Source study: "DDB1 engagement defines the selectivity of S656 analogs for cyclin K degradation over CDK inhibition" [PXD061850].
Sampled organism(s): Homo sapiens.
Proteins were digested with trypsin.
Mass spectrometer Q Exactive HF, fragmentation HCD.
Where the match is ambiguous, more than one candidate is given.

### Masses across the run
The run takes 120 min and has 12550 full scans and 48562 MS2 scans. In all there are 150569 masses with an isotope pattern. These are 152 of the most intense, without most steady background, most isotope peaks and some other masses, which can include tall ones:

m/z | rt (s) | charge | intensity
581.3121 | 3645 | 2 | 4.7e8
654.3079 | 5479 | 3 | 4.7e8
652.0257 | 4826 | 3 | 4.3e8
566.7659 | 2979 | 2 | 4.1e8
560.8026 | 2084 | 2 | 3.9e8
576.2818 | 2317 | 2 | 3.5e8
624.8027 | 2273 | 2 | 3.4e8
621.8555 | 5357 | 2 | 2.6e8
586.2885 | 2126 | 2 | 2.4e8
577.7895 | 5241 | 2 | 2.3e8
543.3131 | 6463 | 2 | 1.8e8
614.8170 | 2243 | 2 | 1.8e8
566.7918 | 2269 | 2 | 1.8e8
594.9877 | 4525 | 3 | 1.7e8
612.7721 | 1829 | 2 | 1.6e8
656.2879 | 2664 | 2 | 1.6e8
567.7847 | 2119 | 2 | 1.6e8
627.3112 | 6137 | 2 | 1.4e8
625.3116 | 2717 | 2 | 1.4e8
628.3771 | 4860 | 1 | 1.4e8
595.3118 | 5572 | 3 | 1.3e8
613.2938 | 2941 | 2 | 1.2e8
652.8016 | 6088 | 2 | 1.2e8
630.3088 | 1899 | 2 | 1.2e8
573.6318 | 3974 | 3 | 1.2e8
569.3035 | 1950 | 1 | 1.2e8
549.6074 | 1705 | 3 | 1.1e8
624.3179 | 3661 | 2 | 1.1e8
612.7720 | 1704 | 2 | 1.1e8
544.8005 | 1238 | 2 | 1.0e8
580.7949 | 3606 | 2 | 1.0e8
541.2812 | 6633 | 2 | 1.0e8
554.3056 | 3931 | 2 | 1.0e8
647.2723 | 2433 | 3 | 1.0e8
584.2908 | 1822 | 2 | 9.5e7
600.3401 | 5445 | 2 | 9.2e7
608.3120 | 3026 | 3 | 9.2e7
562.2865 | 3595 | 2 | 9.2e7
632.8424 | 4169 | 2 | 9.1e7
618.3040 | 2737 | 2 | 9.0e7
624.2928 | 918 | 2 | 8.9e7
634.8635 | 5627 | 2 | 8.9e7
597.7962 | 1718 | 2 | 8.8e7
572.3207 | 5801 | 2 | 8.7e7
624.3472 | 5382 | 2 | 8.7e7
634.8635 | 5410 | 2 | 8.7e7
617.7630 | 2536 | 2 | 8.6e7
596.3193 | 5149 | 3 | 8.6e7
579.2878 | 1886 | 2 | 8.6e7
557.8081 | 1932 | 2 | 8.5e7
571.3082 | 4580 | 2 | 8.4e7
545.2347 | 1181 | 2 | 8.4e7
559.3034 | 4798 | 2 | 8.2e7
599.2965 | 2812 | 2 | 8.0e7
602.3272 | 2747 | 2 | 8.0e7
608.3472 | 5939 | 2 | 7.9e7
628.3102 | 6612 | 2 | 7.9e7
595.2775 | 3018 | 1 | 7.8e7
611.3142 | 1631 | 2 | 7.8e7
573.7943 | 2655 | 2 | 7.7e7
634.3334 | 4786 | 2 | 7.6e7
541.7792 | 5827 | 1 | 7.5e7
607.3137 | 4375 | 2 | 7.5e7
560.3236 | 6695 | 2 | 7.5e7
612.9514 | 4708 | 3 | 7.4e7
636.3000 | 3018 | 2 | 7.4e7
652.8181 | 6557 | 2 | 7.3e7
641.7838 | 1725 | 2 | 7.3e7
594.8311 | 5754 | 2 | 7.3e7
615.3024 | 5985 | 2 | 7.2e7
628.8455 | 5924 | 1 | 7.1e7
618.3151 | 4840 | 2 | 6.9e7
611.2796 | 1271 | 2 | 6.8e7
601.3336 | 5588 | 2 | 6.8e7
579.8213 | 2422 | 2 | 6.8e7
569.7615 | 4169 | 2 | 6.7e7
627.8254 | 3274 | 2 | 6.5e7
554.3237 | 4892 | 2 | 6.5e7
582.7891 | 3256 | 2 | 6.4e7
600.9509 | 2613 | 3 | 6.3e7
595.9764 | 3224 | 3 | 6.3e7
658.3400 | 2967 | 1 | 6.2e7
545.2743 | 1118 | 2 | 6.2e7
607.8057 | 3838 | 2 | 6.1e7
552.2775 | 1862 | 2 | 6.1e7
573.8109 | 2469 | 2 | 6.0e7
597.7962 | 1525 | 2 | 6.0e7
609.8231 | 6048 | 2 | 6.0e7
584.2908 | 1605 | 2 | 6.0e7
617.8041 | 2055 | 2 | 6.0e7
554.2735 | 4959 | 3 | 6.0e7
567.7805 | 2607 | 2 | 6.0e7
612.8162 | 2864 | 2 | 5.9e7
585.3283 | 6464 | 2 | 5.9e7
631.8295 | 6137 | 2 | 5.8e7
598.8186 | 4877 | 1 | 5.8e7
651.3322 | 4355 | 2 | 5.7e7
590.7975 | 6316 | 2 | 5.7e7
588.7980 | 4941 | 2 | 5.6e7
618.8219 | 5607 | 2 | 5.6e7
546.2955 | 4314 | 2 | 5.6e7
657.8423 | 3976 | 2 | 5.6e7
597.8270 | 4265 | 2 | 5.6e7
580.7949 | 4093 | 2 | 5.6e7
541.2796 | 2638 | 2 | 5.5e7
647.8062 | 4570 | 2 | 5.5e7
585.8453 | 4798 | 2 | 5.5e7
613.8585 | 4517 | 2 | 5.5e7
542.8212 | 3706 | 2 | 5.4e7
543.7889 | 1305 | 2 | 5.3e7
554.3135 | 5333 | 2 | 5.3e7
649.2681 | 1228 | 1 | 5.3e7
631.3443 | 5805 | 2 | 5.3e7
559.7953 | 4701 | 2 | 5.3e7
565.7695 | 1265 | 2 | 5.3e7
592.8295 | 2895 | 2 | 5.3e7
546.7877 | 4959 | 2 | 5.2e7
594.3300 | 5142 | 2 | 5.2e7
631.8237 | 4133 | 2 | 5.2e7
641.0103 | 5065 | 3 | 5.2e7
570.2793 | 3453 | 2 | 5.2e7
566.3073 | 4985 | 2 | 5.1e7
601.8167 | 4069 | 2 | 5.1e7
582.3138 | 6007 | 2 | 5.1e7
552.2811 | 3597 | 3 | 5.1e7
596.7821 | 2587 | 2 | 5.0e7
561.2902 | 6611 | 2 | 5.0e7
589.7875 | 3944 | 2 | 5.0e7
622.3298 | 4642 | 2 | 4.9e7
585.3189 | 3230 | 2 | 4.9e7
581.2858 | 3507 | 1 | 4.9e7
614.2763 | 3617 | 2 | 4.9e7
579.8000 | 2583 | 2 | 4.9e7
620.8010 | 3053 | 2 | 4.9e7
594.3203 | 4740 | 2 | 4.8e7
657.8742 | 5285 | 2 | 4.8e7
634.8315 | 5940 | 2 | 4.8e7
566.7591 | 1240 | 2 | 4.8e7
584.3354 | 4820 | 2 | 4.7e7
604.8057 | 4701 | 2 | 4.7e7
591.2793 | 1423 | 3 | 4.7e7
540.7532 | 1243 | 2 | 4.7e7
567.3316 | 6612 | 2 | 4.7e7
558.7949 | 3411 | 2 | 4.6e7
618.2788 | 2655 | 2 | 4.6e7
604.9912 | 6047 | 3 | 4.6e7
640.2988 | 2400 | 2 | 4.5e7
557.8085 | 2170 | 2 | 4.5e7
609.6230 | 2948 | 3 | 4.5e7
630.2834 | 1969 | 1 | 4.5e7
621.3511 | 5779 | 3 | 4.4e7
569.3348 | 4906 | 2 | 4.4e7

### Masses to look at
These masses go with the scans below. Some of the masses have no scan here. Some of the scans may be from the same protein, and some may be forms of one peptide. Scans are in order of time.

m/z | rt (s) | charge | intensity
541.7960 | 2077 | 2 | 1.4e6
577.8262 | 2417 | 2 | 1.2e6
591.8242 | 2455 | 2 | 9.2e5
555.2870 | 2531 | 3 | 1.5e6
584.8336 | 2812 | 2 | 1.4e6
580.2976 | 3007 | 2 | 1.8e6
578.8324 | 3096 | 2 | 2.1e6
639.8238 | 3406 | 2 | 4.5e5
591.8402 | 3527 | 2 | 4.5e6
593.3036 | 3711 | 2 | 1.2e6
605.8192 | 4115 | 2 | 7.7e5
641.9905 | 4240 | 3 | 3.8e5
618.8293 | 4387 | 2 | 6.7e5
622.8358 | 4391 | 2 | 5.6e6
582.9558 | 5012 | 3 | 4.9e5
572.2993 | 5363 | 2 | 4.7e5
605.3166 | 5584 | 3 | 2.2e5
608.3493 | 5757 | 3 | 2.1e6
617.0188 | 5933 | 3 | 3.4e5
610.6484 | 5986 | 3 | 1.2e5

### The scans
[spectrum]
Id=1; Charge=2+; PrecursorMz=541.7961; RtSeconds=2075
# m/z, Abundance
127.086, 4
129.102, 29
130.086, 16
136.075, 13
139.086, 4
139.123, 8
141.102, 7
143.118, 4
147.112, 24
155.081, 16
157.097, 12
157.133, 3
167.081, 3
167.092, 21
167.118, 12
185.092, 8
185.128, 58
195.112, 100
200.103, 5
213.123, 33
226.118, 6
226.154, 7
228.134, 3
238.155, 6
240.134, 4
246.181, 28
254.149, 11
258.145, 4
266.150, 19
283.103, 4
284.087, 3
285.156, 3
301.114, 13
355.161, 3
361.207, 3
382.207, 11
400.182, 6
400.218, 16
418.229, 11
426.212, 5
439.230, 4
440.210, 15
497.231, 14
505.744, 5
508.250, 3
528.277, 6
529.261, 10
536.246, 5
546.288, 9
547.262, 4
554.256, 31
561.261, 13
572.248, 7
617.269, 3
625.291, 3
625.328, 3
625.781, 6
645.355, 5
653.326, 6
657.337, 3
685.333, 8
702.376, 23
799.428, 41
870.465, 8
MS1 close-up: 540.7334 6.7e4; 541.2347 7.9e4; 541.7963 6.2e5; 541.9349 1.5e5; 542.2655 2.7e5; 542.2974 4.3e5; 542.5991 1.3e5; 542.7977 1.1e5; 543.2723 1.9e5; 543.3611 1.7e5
Ions assigned:
147.112 → y1
246.181 → y2
361.207 → y3
418.229 → y4
546.288 → y5
645.355 → y6
702.376 → y7
799.428 → y8
400.218 → y8^2
870.465 → y9
213.123 → b2
129.102 → y1-H2O
130.086 → y1-NH3
528.277 → y5-H2O
529.261 → y5-NH3
195.112 → b2-H2O
266.150 → b3-H2O
185.128 → a2
127.086 → PG-CO internal
155.081 → PG internal
157.097 → GV internal
226.118 → APG internal
228.134 → VQ internal
254.149 → PGV internal
285.156 → GVQ internal
301.114 → QGD internal
382.207 → PGVQ internal
400.182 → VQGD internal
439.230 → PGVQG internal
554.256 → PGVQGD internal
Best candidate: [Delta:H(2)C(2)]-VSAPGVQGDVK
Probability: 0.85
Other possibilities: n/a
From: Neuroblast differentiation-associated protein AHNAK (AHNAK, Q09666)

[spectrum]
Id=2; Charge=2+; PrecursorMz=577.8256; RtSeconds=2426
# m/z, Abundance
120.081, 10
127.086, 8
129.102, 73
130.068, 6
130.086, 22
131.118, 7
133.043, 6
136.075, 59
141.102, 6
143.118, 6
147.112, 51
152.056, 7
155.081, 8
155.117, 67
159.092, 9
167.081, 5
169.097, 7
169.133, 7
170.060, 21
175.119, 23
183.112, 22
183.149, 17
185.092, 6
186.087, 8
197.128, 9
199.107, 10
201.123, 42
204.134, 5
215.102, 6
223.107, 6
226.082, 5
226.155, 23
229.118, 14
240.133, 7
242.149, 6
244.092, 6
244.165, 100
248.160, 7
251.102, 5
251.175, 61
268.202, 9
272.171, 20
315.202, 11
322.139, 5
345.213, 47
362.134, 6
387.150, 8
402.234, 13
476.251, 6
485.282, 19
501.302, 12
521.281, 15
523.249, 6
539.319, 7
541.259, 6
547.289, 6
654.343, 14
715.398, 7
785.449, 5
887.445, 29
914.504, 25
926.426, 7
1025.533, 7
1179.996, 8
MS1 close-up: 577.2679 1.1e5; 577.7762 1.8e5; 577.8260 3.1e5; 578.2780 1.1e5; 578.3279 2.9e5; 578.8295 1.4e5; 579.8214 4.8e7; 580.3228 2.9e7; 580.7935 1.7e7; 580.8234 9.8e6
Ions assigned:
147.112 → y1
244.165 → y2
315.202 → y3
402.234 → y4
501.302 → y5
715.398 → y7
887.445 → y9
268.202 → b2
539.319 → b5
654.343 → b6
129.102 → y1-H2O
130.086 → y1-NH3
226.155 → y2-H2O
242.149 → y5-H2O^2
251.175 → b2-NH3
387.150 → GDVD internal
Best candidate: [Delta:H(2)C(2)]-IKGDVDVSAPK
Probability: 0.85
Other possibilities: n/a
From: Neuroblast differentiation-associated protein AHNAK (AHNAK, Q09666)

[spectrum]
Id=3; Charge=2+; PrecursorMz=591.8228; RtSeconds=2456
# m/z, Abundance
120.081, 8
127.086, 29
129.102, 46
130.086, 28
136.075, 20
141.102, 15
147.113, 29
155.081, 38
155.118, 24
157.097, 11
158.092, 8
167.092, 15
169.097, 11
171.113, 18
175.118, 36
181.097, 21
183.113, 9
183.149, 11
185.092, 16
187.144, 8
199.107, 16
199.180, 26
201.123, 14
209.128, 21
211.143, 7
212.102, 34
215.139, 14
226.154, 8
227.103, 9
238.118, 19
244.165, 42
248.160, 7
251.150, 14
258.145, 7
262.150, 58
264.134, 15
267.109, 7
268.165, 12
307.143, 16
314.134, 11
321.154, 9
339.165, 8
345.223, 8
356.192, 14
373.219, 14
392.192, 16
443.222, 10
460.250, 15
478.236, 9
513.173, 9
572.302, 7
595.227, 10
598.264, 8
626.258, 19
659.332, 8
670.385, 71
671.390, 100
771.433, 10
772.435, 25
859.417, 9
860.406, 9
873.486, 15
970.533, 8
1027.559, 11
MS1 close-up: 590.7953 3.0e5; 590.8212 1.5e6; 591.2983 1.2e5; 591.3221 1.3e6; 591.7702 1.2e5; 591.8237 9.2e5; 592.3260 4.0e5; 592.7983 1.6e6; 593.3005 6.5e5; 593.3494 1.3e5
Ions assigned:
147.113 → y1
244.165 → y2
771.433 → y7
226.154 → b2
129.102 → y1-H2O
130.086 → y1-NH3
209.128 → b2-NH3
Best candidate: [Delta:H(2)C(2)]-AKGEVDVDVPK
Probability: 0.30
Other possibilities: n/a
From: Neuroblast differentiation-associated protein AHNAK (AHNAK, Q09666), if the peptide is right

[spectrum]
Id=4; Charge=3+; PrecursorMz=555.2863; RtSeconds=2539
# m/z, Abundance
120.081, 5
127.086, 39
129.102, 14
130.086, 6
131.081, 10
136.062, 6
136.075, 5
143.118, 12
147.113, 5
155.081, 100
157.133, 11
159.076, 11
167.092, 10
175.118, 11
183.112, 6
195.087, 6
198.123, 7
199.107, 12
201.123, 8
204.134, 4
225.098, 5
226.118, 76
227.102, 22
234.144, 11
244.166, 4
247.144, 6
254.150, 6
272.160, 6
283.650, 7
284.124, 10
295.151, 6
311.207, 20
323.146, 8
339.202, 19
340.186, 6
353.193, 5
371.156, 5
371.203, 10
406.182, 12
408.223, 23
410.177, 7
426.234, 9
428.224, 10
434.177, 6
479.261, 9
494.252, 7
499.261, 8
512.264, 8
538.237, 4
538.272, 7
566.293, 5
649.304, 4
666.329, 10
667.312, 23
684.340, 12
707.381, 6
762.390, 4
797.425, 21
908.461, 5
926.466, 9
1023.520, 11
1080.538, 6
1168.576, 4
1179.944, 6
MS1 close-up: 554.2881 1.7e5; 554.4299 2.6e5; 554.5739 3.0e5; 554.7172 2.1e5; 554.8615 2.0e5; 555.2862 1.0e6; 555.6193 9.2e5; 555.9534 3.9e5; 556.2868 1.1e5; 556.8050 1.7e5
Ions assigned:
147.113 → y1
234.144 → y2
371.203 → y3
428.224 → y4
499.261 → y5
684.340 → y7
797.425 → y8
926.466 → y9
1023.520 → y10
512.264 → y10^2
1080.538 → y11
155.081 → b2
226.118 → b3
339.202 → b4
426.234 → b5
129.102 → y1-H2O
130.086 → y1-NH3
353.193 → y3-H2O
538.272 → y6-H2O
666.329 → y7-H2O
667.312 → y7-NH3
908.461 → y9-H2O
408.223 → b5-H2O
479.261 → b6-H2O
566.293 → b7-H2O
127.086 → a2
198.123 → a3
311.207 → a4
131.081 → SA-CO internal
159.076 → SA internal
167.092 → GH-CO internal
183.112 → IS-H2O internal
195.087 → GH internal
199.107 → PE-CO internal
201.123 → IS internal
225.098 → HS internal
227.102 → PE internal
254.150 → AIS-H2O internal
272.160 → AIS internal
284.124 → GPE internal
323.146 → GAGH internal
340.186 → PEL internal
371.156 → SGPE internal
Best candidate: [Delta:H(2)C(2)]-AGAISASGPELQGAGHSK
Probability: 0.90
Other possibilities: n/a
From: Neuroblast differentiation-associated protein AHNAK (AHNAK, Q09666)

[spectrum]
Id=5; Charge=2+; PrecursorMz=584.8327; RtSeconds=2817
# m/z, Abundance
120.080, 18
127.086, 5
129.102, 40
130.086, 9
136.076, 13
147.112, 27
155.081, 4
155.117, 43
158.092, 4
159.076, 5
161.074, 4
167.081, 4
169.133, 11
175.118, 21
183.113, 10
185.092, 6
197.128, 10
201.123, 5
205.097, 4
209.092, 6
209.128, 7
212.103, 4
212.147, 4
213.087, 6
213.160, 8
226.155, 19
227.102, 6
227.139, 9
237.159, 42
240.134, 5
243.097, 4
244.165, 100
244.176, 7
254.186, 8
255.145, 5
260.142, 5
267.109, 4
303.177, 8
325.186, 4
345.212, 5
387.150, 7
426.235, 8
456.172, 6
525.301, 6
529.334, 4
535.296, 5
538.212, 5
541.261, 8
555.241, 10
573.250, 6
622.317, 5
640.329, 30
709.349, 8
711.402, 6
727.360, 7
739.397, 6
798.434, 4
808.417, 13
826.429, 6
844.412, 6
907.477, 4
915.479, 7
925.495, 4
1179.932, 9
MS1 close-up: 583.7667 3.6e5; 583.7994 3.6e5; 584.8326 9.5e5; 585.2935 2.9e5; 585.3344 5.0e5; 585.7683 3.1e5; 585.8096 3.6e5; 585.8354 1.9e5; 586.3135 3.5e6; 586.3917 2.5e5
Ions assigned:
147.112 → y1
244.165 → y2
529.334 → y5
915.479 → y9
254.186 → b2
426.235 → b4
525.301 → b5
640.329 → b6
739.397 → b7
826.429 → b8
925.495 → b9
129.102 → y1-H2O
130.086 → y1-NH3
226.155 → y2-H2O
227.139 → y2-NH3
237.159 → b2-NH3
622.317 → b6-H2O
808.417 → b8-H2O
711.402 → a7
798.434 → a8
169.133 → VP-CO internal
197.128 → VP internal
387.150 → GDVD internal
Best candidate: [Delta:H(2)C(2)]-VKGDVDVSVPK
Probability: 0.85
Other possibilities: n/a
From: Neuroblast differentiation-associated protein AHNAK (AHNAK, Q09666)

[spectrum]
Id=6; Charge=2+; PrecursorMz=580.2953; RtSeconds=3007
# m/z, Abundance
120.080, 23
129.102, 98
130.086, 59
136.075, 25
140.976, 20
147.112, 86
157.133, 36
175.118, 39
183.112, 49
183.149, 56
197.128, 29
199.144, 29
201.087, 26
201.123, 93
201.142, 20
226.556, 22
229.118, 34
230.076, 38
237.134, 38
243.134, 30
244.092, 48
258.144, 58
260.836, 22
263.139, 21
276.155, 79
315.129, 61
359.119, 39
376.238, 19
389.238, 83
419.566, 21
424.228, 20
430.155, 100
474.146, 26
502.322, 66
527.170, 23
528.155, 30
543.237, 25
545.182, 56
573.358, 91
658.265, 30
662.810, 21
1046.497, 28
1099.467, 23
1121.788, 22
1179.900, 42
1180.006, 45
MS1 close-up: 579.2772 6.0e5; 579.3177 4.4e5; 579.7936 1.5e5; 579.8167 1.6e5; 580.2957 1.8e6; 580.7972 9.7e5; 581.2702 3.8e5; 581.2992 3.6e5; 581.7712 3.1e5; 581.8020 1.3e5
Ions assigned:
147.112 → y1
276.155 → y2
389.238 → y3
502.322 → y4
573.358 → y5
1046.497 → y9
229.118 → b2
658.265 → b6
129.102 → y1-H2O
130.086 → y1-NH3
258.144 → y2-H2O
201.123 → a2
315.129 → NEA internal
359.119 → DNE internal
430.155 → DNEA internal
474.146 → DDNE internal
Best candidate: LDDNEALIEK
Probability: 0.99
Other possibilities: n/a
From: Signal recognition particle subunit SRP54 (SRP54, P61011)

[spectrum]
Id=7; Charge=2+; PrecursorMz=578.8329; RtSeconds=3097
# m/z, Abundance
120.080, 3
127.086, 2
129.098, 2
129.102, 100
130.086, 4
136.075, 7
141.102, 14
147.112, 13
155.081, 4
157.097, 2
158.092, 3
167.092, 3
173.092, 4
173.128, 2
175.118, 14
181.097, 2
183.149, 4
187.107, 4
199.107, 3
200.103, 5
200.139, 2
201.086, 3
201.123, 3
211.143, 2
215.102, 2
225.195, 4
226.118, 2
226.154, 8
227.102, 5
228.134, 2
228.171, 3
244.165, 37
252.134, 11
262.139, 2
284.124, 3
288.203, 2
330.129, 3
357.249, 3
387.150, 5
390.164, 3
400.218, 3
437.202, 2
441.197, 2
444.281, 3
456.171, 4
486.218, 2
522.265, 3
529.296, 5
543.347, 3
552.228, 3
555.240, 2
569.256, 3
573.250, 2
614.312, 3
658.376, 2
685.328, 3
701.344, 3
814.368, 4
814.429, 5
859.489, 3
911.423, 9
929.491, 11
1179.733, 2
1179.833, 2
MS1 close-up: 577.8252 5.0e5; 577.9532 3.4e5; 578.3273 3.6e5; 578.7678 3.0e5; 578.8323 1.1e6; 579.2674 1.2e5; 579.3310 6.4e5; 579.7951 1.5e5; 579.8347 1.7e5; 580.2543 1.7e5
Ions assigned:
147.112 → y1
244.165 → y2
357.249 → y3
444.281 → y4
543.347 → y5
658.376 → y6
929.491 → y9
529.296 → y10^2
228.171 → b2
400.218 → b4
614.312 → b6
129.102 → y1-H2O
130.086 → y1-NH3
226.154 → y2-H2O
211.143 → b2-NH3
330.129 → DVD internal
387.150 → GDVD internal
Best candidate: VKGDVDVSLPK
Probability: 0.99
Other possibilities: n/a
From: Neuroblast differentiation-associated protein AHNAK (AHNAK, Q09666)

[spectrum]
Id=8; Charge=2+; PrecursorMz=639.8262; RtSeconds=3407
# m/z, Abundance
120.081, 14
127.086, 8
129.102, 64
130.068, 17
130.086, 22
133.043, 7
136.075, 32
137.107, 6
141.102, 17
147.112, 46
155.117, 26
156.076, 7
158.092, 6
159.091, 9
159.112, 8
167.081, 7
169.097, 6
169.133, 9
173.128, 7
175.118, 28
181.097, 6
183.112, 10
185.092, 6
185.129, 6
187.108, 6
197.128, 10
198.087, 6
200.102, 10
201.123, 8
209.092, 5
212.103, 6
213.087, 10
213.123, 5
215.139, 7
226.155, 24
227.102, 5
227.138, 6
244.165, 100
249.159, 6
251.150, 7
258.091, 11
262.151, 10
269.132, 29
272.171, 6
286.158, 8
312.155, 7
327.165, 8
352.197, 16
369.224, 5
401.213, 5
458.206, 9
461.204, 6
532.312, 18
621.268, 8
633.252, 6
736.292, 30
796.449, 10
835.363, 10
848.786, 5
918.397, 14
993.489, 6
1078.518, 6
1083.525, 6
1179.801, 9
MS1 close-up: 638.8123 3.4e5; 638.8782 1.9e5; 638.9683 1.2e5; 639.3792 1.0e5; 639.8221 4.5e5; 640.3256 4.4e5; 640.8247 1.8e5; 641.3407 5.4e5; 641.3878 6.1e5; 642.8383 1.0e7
Ions assigned:
147.112 → y1
244.165 → y2
993.489 → y9
286.158 → b2
458.206 → b4
621.268 → b5
736.292 → b6
835.363 → b7
129.102 → y1-H2O
130.086 → y1-NH3
226.155 → y2-H2O
227.138 → y2-NH3
269.132 → b2-NH3
918.397 → b8-H2O
130.068 → a1
169.133 → VP-CO internal
173.128 → VT-CO internal
183.112 → VT-H2O internal
197.128 → VP internal
201.123 → VT internal
136.075 → immonium Y
Best candidate: [Delta:H(2)C(2)]-MKGDYDVTVPK
Probability: 0.90
Other possibilities: n/a
From: Neuroblast differentiation-associated protein AHNAK (AHNAK, Q09666)

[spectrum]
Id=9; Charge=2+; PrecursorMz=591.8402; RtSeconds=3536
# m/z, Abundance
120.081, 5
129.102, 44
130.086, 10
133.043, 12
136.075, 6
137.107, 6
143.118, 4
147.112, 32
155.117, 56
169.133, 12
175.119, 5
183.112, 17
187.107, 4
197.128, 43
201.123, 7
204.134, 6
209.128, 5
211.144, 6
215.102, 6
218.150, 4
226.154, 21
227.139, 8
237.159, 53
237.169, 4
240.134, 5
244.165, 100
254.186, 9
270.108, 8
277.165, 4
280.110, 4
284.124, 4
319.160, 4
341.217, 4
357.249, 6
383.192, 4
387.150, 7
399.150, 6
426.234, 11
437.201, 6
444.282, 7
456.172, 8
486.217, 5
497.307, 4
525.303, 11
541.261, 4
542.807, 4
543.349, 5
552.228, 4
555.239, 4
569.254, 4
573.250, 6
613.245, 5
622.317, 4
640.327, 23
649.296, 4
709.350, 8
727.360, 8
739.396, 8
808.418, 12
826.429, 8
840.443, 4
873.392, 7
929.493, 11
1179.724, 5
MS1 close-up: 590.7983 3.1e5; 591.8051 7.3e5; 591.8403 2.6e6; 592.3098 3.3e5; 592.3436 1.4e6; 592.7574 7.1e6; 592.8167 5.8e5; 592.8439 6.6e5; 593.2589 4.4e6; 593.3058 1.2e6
Compared with scan 7, this peptide measures about 26.01 Da heavier. Recurring here: that scan's y1, y2, y3, y4, y5 and y9. Moved by the same mass: scan 7's b2 to 254.186, b4 to 426.234, b6 to 640.327.
Ions assigned:
147.112 → y1
244.165 → y2
357.249 → y3
444.282 → y4
543.349 → y5
929.493 → y9
254.186 → b2
426.234 → b4
525.303 → b5
640.327 → b6
739.396 → b7
826.429 → b8
129.102 → y1-H2O
130.086 → y1-NH3
226.154 → y2-H2O
227.139 → y2-NH3
237.159 → b2-NH3
622.317 → b6-H2O
808.418 → b8-H2O
497.307 → a5
183.112 → SL-H2O internal
187.107 → VS internal
201.123 → SL internal
211.144 → LP internal
215.102 → DV internal
387.150 → GDVD internal
Best candidate: [Delta:H(2)C(2)]-VKGDVDVSLPK
Probability: 0.90
Other possibilities: n/a
From: Neuroblast differentiation-associated protein AHNAK (AHNAK, Q09666)

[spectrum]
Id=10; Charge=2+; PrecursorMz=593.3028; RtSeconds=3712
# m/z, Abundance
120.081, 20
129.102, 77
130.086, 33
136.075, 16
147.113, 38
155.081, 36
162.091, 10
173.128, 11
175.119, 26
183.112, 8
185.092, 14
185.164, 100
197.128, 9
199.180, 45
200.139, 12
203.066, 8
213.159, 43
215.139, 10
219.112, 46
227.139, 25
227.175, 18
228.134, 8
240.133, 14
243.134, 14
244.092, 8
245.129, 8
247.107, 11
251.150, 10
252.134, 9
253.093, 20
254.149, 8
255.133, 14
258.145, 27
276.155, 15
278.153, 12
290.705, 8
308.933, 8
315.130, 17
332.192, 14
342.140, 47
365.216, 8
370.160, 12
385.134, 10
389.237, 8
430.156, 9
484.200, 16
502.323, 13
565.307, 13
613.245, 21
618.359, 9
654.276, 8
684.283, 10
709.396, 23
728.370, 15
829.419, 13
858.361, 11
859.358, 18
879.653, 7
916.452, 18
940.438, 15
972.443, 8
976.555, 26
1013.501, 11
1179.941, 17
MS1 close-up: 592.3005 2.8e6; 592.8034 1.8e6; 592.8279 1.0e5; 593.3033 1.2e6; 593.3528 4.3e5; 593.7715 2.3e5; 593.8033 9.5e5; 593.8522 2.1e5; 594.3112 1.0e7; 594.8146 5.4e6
Compared with scan 6, this peptide measures about 26.02 Da heavier. Shared peaks include that scan's y1, y2, y3 and y4. Shifted by that mass: scan 6's b2 to 255.133, b6 to 684.283.
Ions assigned:
147.113 → y1
276.155 → y2
389.237 → y3
502.323 → y4
255.133 → b2
370.160 → b3
484.200 → b4
613.245 → b5
684.283 → b6
129.102 → y1-H2O
130.086 → y1-NH3
258.145 → y2-H2O
227.139 → a2
Best candidate: [Delta:H(2)C(2)]-LDDNEALIEK
Probability: 0.90
Other possibilities: n/a
From: Signal recognition particle subunit SRP54 (SRP54, P61011)

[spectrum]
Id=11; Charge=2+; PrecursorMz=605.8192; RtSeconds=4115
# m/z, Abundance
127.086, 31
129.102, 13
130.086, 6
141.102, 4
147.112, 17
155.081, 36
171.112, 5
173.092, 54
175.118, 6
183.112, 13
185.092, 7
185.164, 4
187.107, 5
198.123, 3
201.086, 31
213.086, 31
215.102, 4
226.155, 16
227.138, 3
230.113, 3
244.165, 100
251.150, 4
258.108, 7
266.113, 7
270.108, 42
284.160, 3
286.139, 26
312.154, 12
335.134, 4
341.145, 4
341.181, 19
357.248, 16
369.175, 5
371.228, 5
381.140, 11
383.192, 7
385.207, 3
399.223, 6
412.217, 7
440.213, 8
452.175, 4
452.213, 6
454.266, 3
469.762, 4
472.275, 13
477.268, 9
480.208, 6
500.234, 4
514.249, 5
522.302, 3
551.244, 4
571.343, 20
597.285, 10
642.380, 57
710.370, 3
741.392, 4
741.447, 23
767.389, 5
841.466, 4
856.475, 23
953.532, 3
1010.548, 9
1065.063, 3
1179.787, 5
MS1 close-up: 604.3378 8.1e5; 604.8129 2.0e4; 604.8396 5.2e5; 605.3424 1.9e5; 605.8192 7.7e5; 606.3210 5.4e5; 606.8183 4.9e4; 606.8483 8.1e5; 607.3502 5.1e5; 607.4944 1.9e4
Ions assigned:
147.112 → y1
244.165 → y2
357.248 → y3
472.275 → y4
571.343 → y5
642.380 → y6
741.447 → y7
371.228 → y7^2
856.475 → y8
953.532 → y9
477.268 → y9^2
1010.548 → y10
201.086 → b2
258.108 → b3
129.102 → y1-H2O
130.086 → y1-NH3
226.155 → y2-H2O
227.138 → y2-NH3
454.266 → y4-H2O
452.175 → b5-H2O
551.244 → b6-H2O
173.092 → a2
230.113 → a3
127.086 → GP-CO internal
155.081 → GP internal
171.112 → VA internal
185.092 → PD-CO internal
187.107 → DV-CO internal
213.086 → PD internal
215.102 → DV internal
270.108 → GPD internal
286.139 → DVA internal
312.154 → PDV internal
369.175 → GPDV internal
383.192 → PDVA internal
385.207 → DVAV internal
399.223 → AVDL internal
597.285 → PDVAVD internal
Best candidate: AEGPDVAVDLPK
Probability: 0.99
Other possibilities: n/a
From: Neuroblast differentiation-associated protein AHNAK (AHNAK, Q09666)

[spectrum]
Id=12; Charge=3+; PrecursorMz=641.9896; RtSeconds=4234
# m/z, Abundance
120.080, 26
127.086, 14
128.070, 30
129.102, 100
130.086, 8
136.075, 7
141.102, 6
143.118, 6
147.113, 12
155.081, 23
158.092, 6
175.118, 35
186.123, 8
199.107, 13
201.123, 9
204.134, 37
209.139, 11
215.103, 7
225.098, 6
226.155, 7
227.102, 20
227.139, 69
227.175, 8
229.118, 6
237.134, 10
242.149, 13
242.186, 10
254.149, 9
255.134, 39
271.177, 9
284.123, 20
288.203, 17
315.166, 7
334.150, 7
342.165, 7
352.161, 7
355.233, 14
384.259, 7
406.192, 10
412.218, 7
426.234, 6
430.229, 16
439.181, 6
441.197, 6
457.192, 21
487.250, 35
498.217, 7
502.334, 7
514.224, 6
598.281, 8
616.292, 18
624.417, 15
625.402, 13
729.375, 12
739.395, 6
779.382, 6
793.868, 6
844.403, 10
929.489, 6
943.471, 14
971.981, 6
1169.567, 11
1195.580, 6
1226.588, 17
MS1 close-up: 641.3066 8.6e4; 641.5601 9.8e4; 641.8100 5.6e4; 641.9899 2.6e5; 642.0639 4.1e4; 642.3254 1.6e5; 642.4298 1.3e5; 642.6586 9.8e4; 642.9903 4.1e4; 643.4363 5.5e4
Ions assigned:
147.113 → y1
204.134 → y2
430.229 → y4
487.250 → y5
616.292 → y6
729.375 → y7
844.403 → y8
943.471 → y9
1169.567 → y11
1226.588 → y12
255.134 → b2
342.165 → b3
457.192 → b4
1195.580 → b11
129.102 → y1-H2O
130.086 → y1-NH3
186.123 → y2-H2O
315.166 → y3-H2O
412.218 → y4-H2O
598.281 → y6-H2O
439.181 → b4-H2O
227.139 → a2
284.123 → GPE internal
441.197 → PEVD internal
Best candidate: [Delta:H(2)C(2)]-VESDLKGPEVDIEGPEGK
Probability: 0.90
Other possibilities: n/a
From: Neuroblast differentiation-associated protein AHNAK (AHNAK, Q09666)

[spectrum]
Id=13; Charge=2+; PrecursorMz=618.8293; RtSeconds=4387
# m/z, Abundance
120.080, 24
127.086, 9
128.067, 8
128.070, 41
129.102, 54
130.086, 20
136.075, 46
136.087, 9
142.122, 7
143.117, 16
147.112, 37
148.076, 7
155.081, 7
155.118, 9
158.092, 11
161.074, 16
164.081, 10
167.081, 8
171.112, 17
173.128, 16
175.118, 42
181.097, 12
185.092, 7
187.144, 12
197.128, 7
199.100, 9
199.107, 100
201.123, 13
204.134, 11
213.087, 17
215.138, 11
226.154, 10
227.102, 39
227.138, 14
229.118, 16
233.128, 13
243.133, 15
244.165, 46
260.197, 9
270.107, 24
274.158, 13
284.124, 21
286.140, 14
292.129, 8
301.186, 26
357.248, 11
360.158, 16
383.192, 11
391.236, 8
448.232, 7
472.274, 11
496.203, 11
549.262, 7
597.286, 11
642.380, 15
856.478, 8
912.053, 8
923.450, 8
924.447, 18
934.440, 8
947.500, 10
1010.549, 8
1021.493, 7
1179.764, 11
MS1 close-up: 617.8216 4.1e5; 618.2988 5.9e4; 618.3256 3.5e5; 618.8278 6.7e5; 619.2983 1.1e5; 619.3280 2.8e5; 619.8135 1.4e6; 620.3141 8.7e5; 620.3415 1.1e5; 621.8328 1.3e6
Against scan 11, the neutral mass is about 26.02 Da heavier. The peaks in common include scan 11's y1, y2, y3, y4, y6, y8 and y10. Shifted by that mass: scan 11's b2 to 227.102, b3 to 284.124.
Ions assigned:
147.112 → y1
244.165 → y2
357.248 → y3
472.274 → y4
642.380 → y6
856.478 → y8
1010.549 → y10
227.102 → b2
284.124 → b3
496.203 → b5
129.102 → y1-H2O
130.086 → y1-NH3
226.154 → y2-H2O
227.138 → y2-NH3
199.107 → a2
270.107 → GPD internal
286.140 → DVA internal
383.192 → PDVA internal
597.286 → PDVAVD internal
Best candidate: [Delta:H(2)C(2)]-AEGPDVAVDLPK
Probability: 0.85
Other possibilities: n/a
From: Neuroblast differentiation-associated protein AHNAK (AHNAK, Q09666)

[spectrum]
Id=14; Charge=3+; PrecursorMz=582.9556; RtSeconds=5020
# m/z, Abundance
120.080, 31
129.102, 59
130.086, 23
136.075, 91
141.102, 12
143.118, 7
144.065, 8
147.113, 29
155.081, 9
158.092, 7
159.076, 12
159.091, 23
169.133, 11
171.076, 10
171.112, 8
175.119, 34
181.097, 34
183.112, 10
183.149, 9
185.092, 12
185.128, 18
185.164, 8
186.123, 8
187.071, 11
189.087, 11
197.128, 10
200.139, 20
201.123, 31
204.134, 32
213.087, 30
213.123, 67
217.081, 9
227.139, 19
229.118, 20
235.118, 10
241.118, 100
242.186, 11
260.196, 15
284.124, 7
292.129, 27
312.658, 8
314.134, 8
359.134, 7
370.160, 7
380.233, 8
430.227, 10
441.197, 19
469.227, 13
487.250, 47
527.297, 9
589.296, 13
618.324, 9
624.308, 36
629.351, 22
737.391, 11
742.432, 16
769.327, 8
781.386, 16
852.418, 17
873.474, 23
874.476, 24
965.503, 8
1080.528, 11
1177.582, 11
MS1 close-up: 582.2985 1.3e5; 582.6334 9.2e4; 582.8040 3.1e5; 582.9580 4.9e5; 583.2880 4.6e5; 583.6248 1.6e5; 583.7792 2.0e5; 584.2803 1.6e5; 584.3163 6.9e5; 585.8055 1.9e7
Ions assigned:
147.113 → y1
204.134 → y2
430.227 → y4
487.250 → y5
624.308 → y6
312.658 → y6^2
737.391 → y7
852.418 → y8
965.503 → y9
1080.528 → y10
1177.582 → y11
589.296 → y11^2
241.118 → b2
469.227 → b4
129.102 → y1-H2O
130.086 → y1-NH3
186.123 → y2-H2O
213.123 → a2
284.124 → GPE internal
314.134 → DTP internal
441.197 → PDID internal
Best candidate: [Delta:H(2)C(2)]-VDIDTPDIDIHGPEGK
Probability: 0.85
Other possibilities: n/a
From: Neuroblast differentiation-associated protein AHNAK (AHNAK, Q09666)

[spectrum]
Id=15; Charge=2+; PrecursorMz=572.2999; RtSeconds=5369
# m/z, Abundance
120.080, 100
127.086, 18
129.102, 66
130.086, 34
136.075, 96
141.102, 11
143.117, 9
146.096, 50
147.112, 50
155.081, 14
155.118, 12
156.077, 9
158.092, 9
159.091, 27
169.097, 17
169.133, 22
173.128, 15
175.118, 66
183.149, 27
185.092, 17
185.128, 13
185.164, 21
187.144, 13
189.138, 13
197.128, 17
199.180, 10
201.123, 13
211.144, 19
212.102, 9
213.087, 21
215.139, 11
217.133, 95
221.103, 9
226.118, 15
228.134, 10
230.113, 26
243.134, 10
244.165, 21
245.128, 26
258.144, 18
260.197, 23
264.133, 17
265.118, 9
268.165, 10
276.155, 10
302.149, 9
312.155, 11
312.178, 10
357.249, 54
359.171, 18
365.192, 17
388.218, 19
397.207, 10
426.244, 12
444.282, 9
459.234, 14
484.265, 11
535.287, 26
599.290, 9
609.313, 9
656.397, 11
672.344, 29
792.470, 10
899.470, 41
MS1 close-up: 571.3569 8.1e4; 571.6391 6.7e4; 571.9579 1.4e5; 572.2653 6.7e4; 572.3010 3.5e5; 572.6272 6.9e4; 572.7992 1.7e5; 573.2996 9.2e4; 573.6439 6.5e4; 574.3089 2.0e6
Ions assigned:
147.112 → y1
244.165 → y2
388.218 → y4
535.287 → y5
672.344 → y6
899.470 → y9
245.128 → b2
302.149 → b3
359.171 → b4
609.313 → b6
129.102 → y1-H2O
130.086 → y1-NH3
146.096 → a1
217.133 → a2
228.134 → GGL internal
365.192 → GGLH internal
120.080 → immonium F
Best candidate: [Delta:H(2)C(2)]-FAGGLHFSGPK
Probability: 0.85
Other possibilities: n/a
From: Neuroblast differentiation-associated protein AHNAK (AHNAK, Q09666)

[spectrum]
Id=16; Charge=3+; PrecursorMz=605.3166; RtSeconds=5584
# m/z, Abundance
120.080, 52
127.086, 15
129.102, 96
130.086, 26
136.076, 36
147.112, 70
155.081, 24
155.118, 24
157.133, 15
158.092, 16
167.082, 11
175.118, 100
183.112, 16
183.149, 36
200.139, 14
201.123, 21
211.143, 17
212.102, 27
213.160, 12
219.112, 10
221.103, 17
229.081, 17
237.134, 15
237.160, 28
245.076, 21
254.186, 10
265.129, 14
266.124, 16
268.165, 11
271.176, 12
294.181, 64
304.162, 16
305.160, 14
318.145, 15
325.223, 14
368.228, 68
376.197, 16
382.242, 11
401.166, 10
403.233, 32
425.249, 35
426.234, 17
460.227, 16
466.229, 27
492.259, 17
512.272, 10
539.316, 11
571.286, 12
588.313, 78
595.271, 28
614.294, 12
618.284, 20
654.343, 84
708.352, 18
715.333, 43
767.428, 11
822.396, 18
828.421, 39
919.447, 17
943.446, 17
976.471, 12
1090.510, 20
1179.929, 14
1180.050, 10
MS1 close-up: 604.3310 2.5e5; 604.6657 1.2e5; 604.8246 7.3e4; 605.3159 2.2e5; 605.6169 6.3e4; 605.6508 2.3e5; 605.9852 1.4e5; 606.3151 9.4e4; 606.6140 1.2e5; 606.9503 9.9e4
Ions assigned:
147.112 → y1
294.181 → y2
466.229 → y4
595.271 → y5
708.352 → y6
822.396 → y7
919.447 → y8
460.227 → y8^2
976.471 → y9
254.186 → b2
426.234 → b4
539.316 → b5
654.343 → b6
767.428 → b7
129.102 → y1-H2O
130.086 → y1-NH3
237.160 → b2-NH3
401.166 → GDLD internal
120.080 → immonium F
Best candidate: [Delta:H(2)C(2)]-VKGDLDIAGPNLEGDFK
Probability: 0.90
Other possibilities: n/a
From: Neuroblast differentiation-associated protein AHNAK (AHNAK, Q09666)

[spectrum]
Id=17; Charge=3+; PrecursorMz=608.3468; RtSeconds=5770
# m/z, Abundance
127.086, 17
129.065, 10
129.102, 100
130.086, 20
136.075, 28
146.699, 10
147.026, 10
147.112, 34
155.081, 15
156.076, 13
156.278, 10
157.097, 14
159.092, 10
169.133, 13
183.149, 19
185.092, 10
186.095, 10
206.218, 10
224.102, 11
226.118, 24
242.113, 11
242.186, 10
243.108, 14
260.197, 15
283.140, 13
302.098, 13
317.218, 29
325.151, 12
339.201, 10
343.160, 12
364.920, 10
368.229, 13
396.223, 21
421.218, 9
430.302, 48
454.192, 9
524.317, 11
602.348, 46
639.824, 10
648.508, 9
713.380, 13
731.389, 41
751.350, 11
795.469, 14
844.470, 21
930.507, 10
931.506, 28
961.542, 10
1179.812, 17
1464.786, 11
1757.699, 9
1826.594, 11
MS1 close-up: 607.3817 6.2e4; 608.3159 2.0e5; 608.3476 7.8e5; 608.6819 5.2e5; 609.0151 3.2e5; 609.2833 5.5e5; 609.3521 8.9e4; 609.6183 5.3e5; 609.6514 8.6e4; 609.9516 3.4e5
Ions assigned:
147.112 → y1
260.197 → y2
317.218 → y3
430.302 → y4
602.348 → y6
731.389 → y7
844.470 → y8
931.506 → y9
242.186 → b2
524.317 → b5
795.469 → b8
129.102 → y1-H2O
130.086 → y1-NH3
713.380 → y7-H2O
961.542 → b10-H2O
224.102 → GPS-H2O internal
242.113 → GPS internal
283.140 → GPQ internal
302.098 → EGD internal
339.201 → PQI internal
343.160 → TGPS internal
396.223 → GPQI internal
Best candidate: LKGPQITGPSLEGDLGLK
Probability: 0.99
Other possibilities: n/a
From: Neuroblast differentiation-associated protein AHNAK (AHNAK, Q09666)

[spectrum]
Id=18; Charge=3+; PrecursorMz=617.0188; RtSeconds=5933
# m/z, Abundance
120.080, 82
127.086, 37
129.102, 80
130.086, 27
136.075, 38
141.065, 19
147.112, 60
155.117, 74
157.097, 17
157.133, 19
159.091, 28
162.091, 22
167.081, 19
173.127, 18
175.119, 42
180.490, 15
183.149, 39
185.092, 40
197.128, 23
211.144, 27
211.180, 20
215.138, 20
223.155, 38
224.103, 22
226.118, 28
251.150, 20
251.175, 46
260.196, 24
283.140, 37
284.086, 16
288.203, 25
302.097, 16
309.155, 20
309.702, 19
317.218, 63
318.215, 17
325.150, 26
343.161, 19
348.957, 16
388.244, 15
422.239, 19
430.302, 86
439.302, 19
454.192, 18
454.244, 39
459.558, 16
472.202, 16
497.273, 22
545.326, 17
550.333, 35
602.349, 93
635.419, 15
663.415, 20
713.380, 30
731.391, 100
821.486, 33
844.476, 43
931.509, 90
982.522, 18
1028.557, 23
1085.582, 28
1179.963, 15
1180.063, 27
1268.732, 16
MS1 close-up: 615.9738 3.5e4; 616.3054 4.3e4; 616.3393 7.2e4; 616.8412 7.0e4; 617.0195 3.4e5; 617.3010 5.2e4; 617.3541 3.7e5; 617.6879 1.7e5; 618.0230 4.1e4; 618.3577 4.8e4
Against scan 17, this peptide measures about 26.02 Da heavier. Recurring here: that scan's y1, y2, y3, y4, y6, y7, y8 and y9. Shifted by that mass: scan 17's b5 to 550.333, b8 to 821.486.
Ions assigned:
147.112 → y1
260.196 → y2
317.218 → y3
430.302 → y4
545.326 → y5
602.349 → y6
731.391 → y7
844.476 → y8
931.509 → y9
1028.557 → y10
1085.582 → y11
550.333 → b5
663.415 → b6
821.486 → b8
129.102 → y1-H2O
130.086 → y1-NH3
713.380 → y7-H2O
251.175 → b2-NH3
635.419 → a6
283.140 → GPQ internal
284.086 → EGD-H2O internal
302.097 → EGD internal
343.161 → TGPS internal
497.273 → PQITG internal
Best candidate: [Delta:H(2)C(2)]-LKGPQITGPSLEGDLGLK
Probability: 0.85
Other possibilities: n/a
From: Neuroblast differentiation-associated protein AHNAK (AHNAK, Q09666)

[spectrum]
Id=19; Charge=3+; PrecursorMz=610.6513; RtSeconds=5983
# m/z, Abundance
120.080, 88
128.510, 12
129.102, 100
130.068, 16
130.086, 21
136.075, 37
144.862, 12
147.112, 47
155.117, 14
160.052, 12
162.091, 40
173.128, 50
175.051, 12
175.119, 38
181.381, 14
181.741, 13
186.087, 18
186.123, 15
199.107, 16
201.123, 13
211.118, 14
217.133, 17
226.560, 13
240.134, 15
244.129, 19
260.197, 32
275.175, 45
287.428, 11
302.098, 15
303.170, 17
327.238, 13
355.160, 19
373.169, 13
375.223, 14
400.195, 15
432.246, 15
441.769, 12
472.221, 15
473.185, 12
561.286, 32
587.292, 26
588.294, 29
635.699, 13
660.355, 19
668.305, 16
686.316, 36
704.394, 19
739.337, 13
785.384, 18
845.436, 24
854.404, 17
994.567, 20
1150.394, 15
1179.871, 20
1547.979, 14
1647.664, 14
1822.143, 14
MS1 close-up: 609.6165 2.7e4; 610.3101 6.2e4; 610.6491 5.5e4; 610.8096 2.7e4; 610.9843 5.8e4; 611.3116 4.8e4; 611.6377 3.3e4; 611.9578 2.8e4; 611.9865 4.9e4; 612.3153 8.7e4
Ions assigned:
147.112 → y1
260.197 → y2
375.223 → y3
432.246 → y4
561.286 → y5
660.355 → y6
845.436 → y8
472.221 → b4
686.316 → b6
785.384 → b7
129.102 → y1-H2O
130.086 → y1-NH3
668.305 → b6-H2O
854.404 → b8-H2O
130.068 → a1
302.098 → EGD internal
Best candidate: [Delta:H(2)C(2)]-MKGEVDVSLANVEGDLK
Probability: 0.85
Other possibilities: n/a
From: Neuroblast differentiation-associated protein AHNAK (AHNAK, Q09666)

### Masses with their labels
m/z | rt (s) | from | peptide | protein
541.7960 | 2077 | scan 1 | [Delta:H(2)C(2)]-VSAPGVQGDVK | AHNAK
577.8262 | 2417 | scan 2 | [Delta:H(2)C(2)]-IKGDVDVSAPK | AHNAK
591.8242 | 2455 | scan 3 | [Delta:H(2)C(2)]-AKGEVDVDVPK (only a guess) | AHNAK, if the peptide is right
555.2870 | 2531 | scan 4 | [Delta:H(2)C(2)]-AGAISASGPELQGAGHSK | AHNAK
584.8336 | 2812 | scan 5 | [Delta:H(2)C(2)]-VKGDVDVSVPK | AHNAK
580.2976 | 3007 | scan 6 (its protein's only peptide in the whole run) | LDDNEALIEK | SRP54 (rests on one peptide)
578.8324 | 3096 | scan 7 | VKGDVDVSLPK | AHNAK
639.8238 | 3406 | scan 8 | [Delta:H(2)C(2)]-MKGDYDVTVPK | AHNAK
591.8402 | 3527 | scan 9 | [Delta:H(2)C(2)]-VKGDVDVSLPK | AHNAK
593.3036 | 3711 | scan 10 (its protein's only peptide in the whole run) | [Delta:H(2)C(2)]-LDDNEALIEK | SRP54 (rests on one peptide)
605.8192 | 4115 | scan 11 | AEGPDVAVDLPK | AHNAK
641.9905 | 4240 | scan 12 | [Delta:H(2)C(2)]-VESDLKGPEVDIEGPEGK | AHNAK
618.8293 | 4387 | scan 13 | [Delta:H(2)C(2)]-AEGPDVAVDLPK | AHNAK
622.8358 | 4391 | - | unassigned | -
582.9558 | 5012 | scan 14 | [Delta:H(2)C(2)]-VDIDTPDIDIHGPEGK | AHNAK
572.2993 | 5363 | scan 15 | [Delta:H(2)C(2)]-FAGGLHFSGPK | AHNAK
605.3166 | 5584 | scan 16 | [Delta:H(2)C(2)]-VKGDLDIAGPNLEGDFK | AHNAK
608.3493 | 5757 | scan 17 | LKGPQITGPSLEGDLGLK | AHNAK
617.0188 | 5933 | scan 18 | [Delta:H(2)C(2)]-LKGPQITGPSLEGDLGLK | AHNAK
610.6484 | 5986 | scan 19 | [Delta:H(2)C(2)]-MKGEVDVSLANVEGDLK | AHNAK

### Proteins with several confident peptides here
- Scans 1, 2, 4, 5, 7, 8, 9, 11, 12, 13, 14, 15, 16, 17, 18 and 19: 13 peptides of Neuroblast differentiation-associated protein AHNAK (AHNAK, Q09666). These scans cover residues 226-243, 370-387, 520-530, 1209-1219, 1465-1475, 2131-2141, 2326-2336, 3233-3249, 3429-3445, 3489-3500, 4096-4111, 4484-4501 and 5613-5623 of its 5890 residues. Scan 3 may belong here too.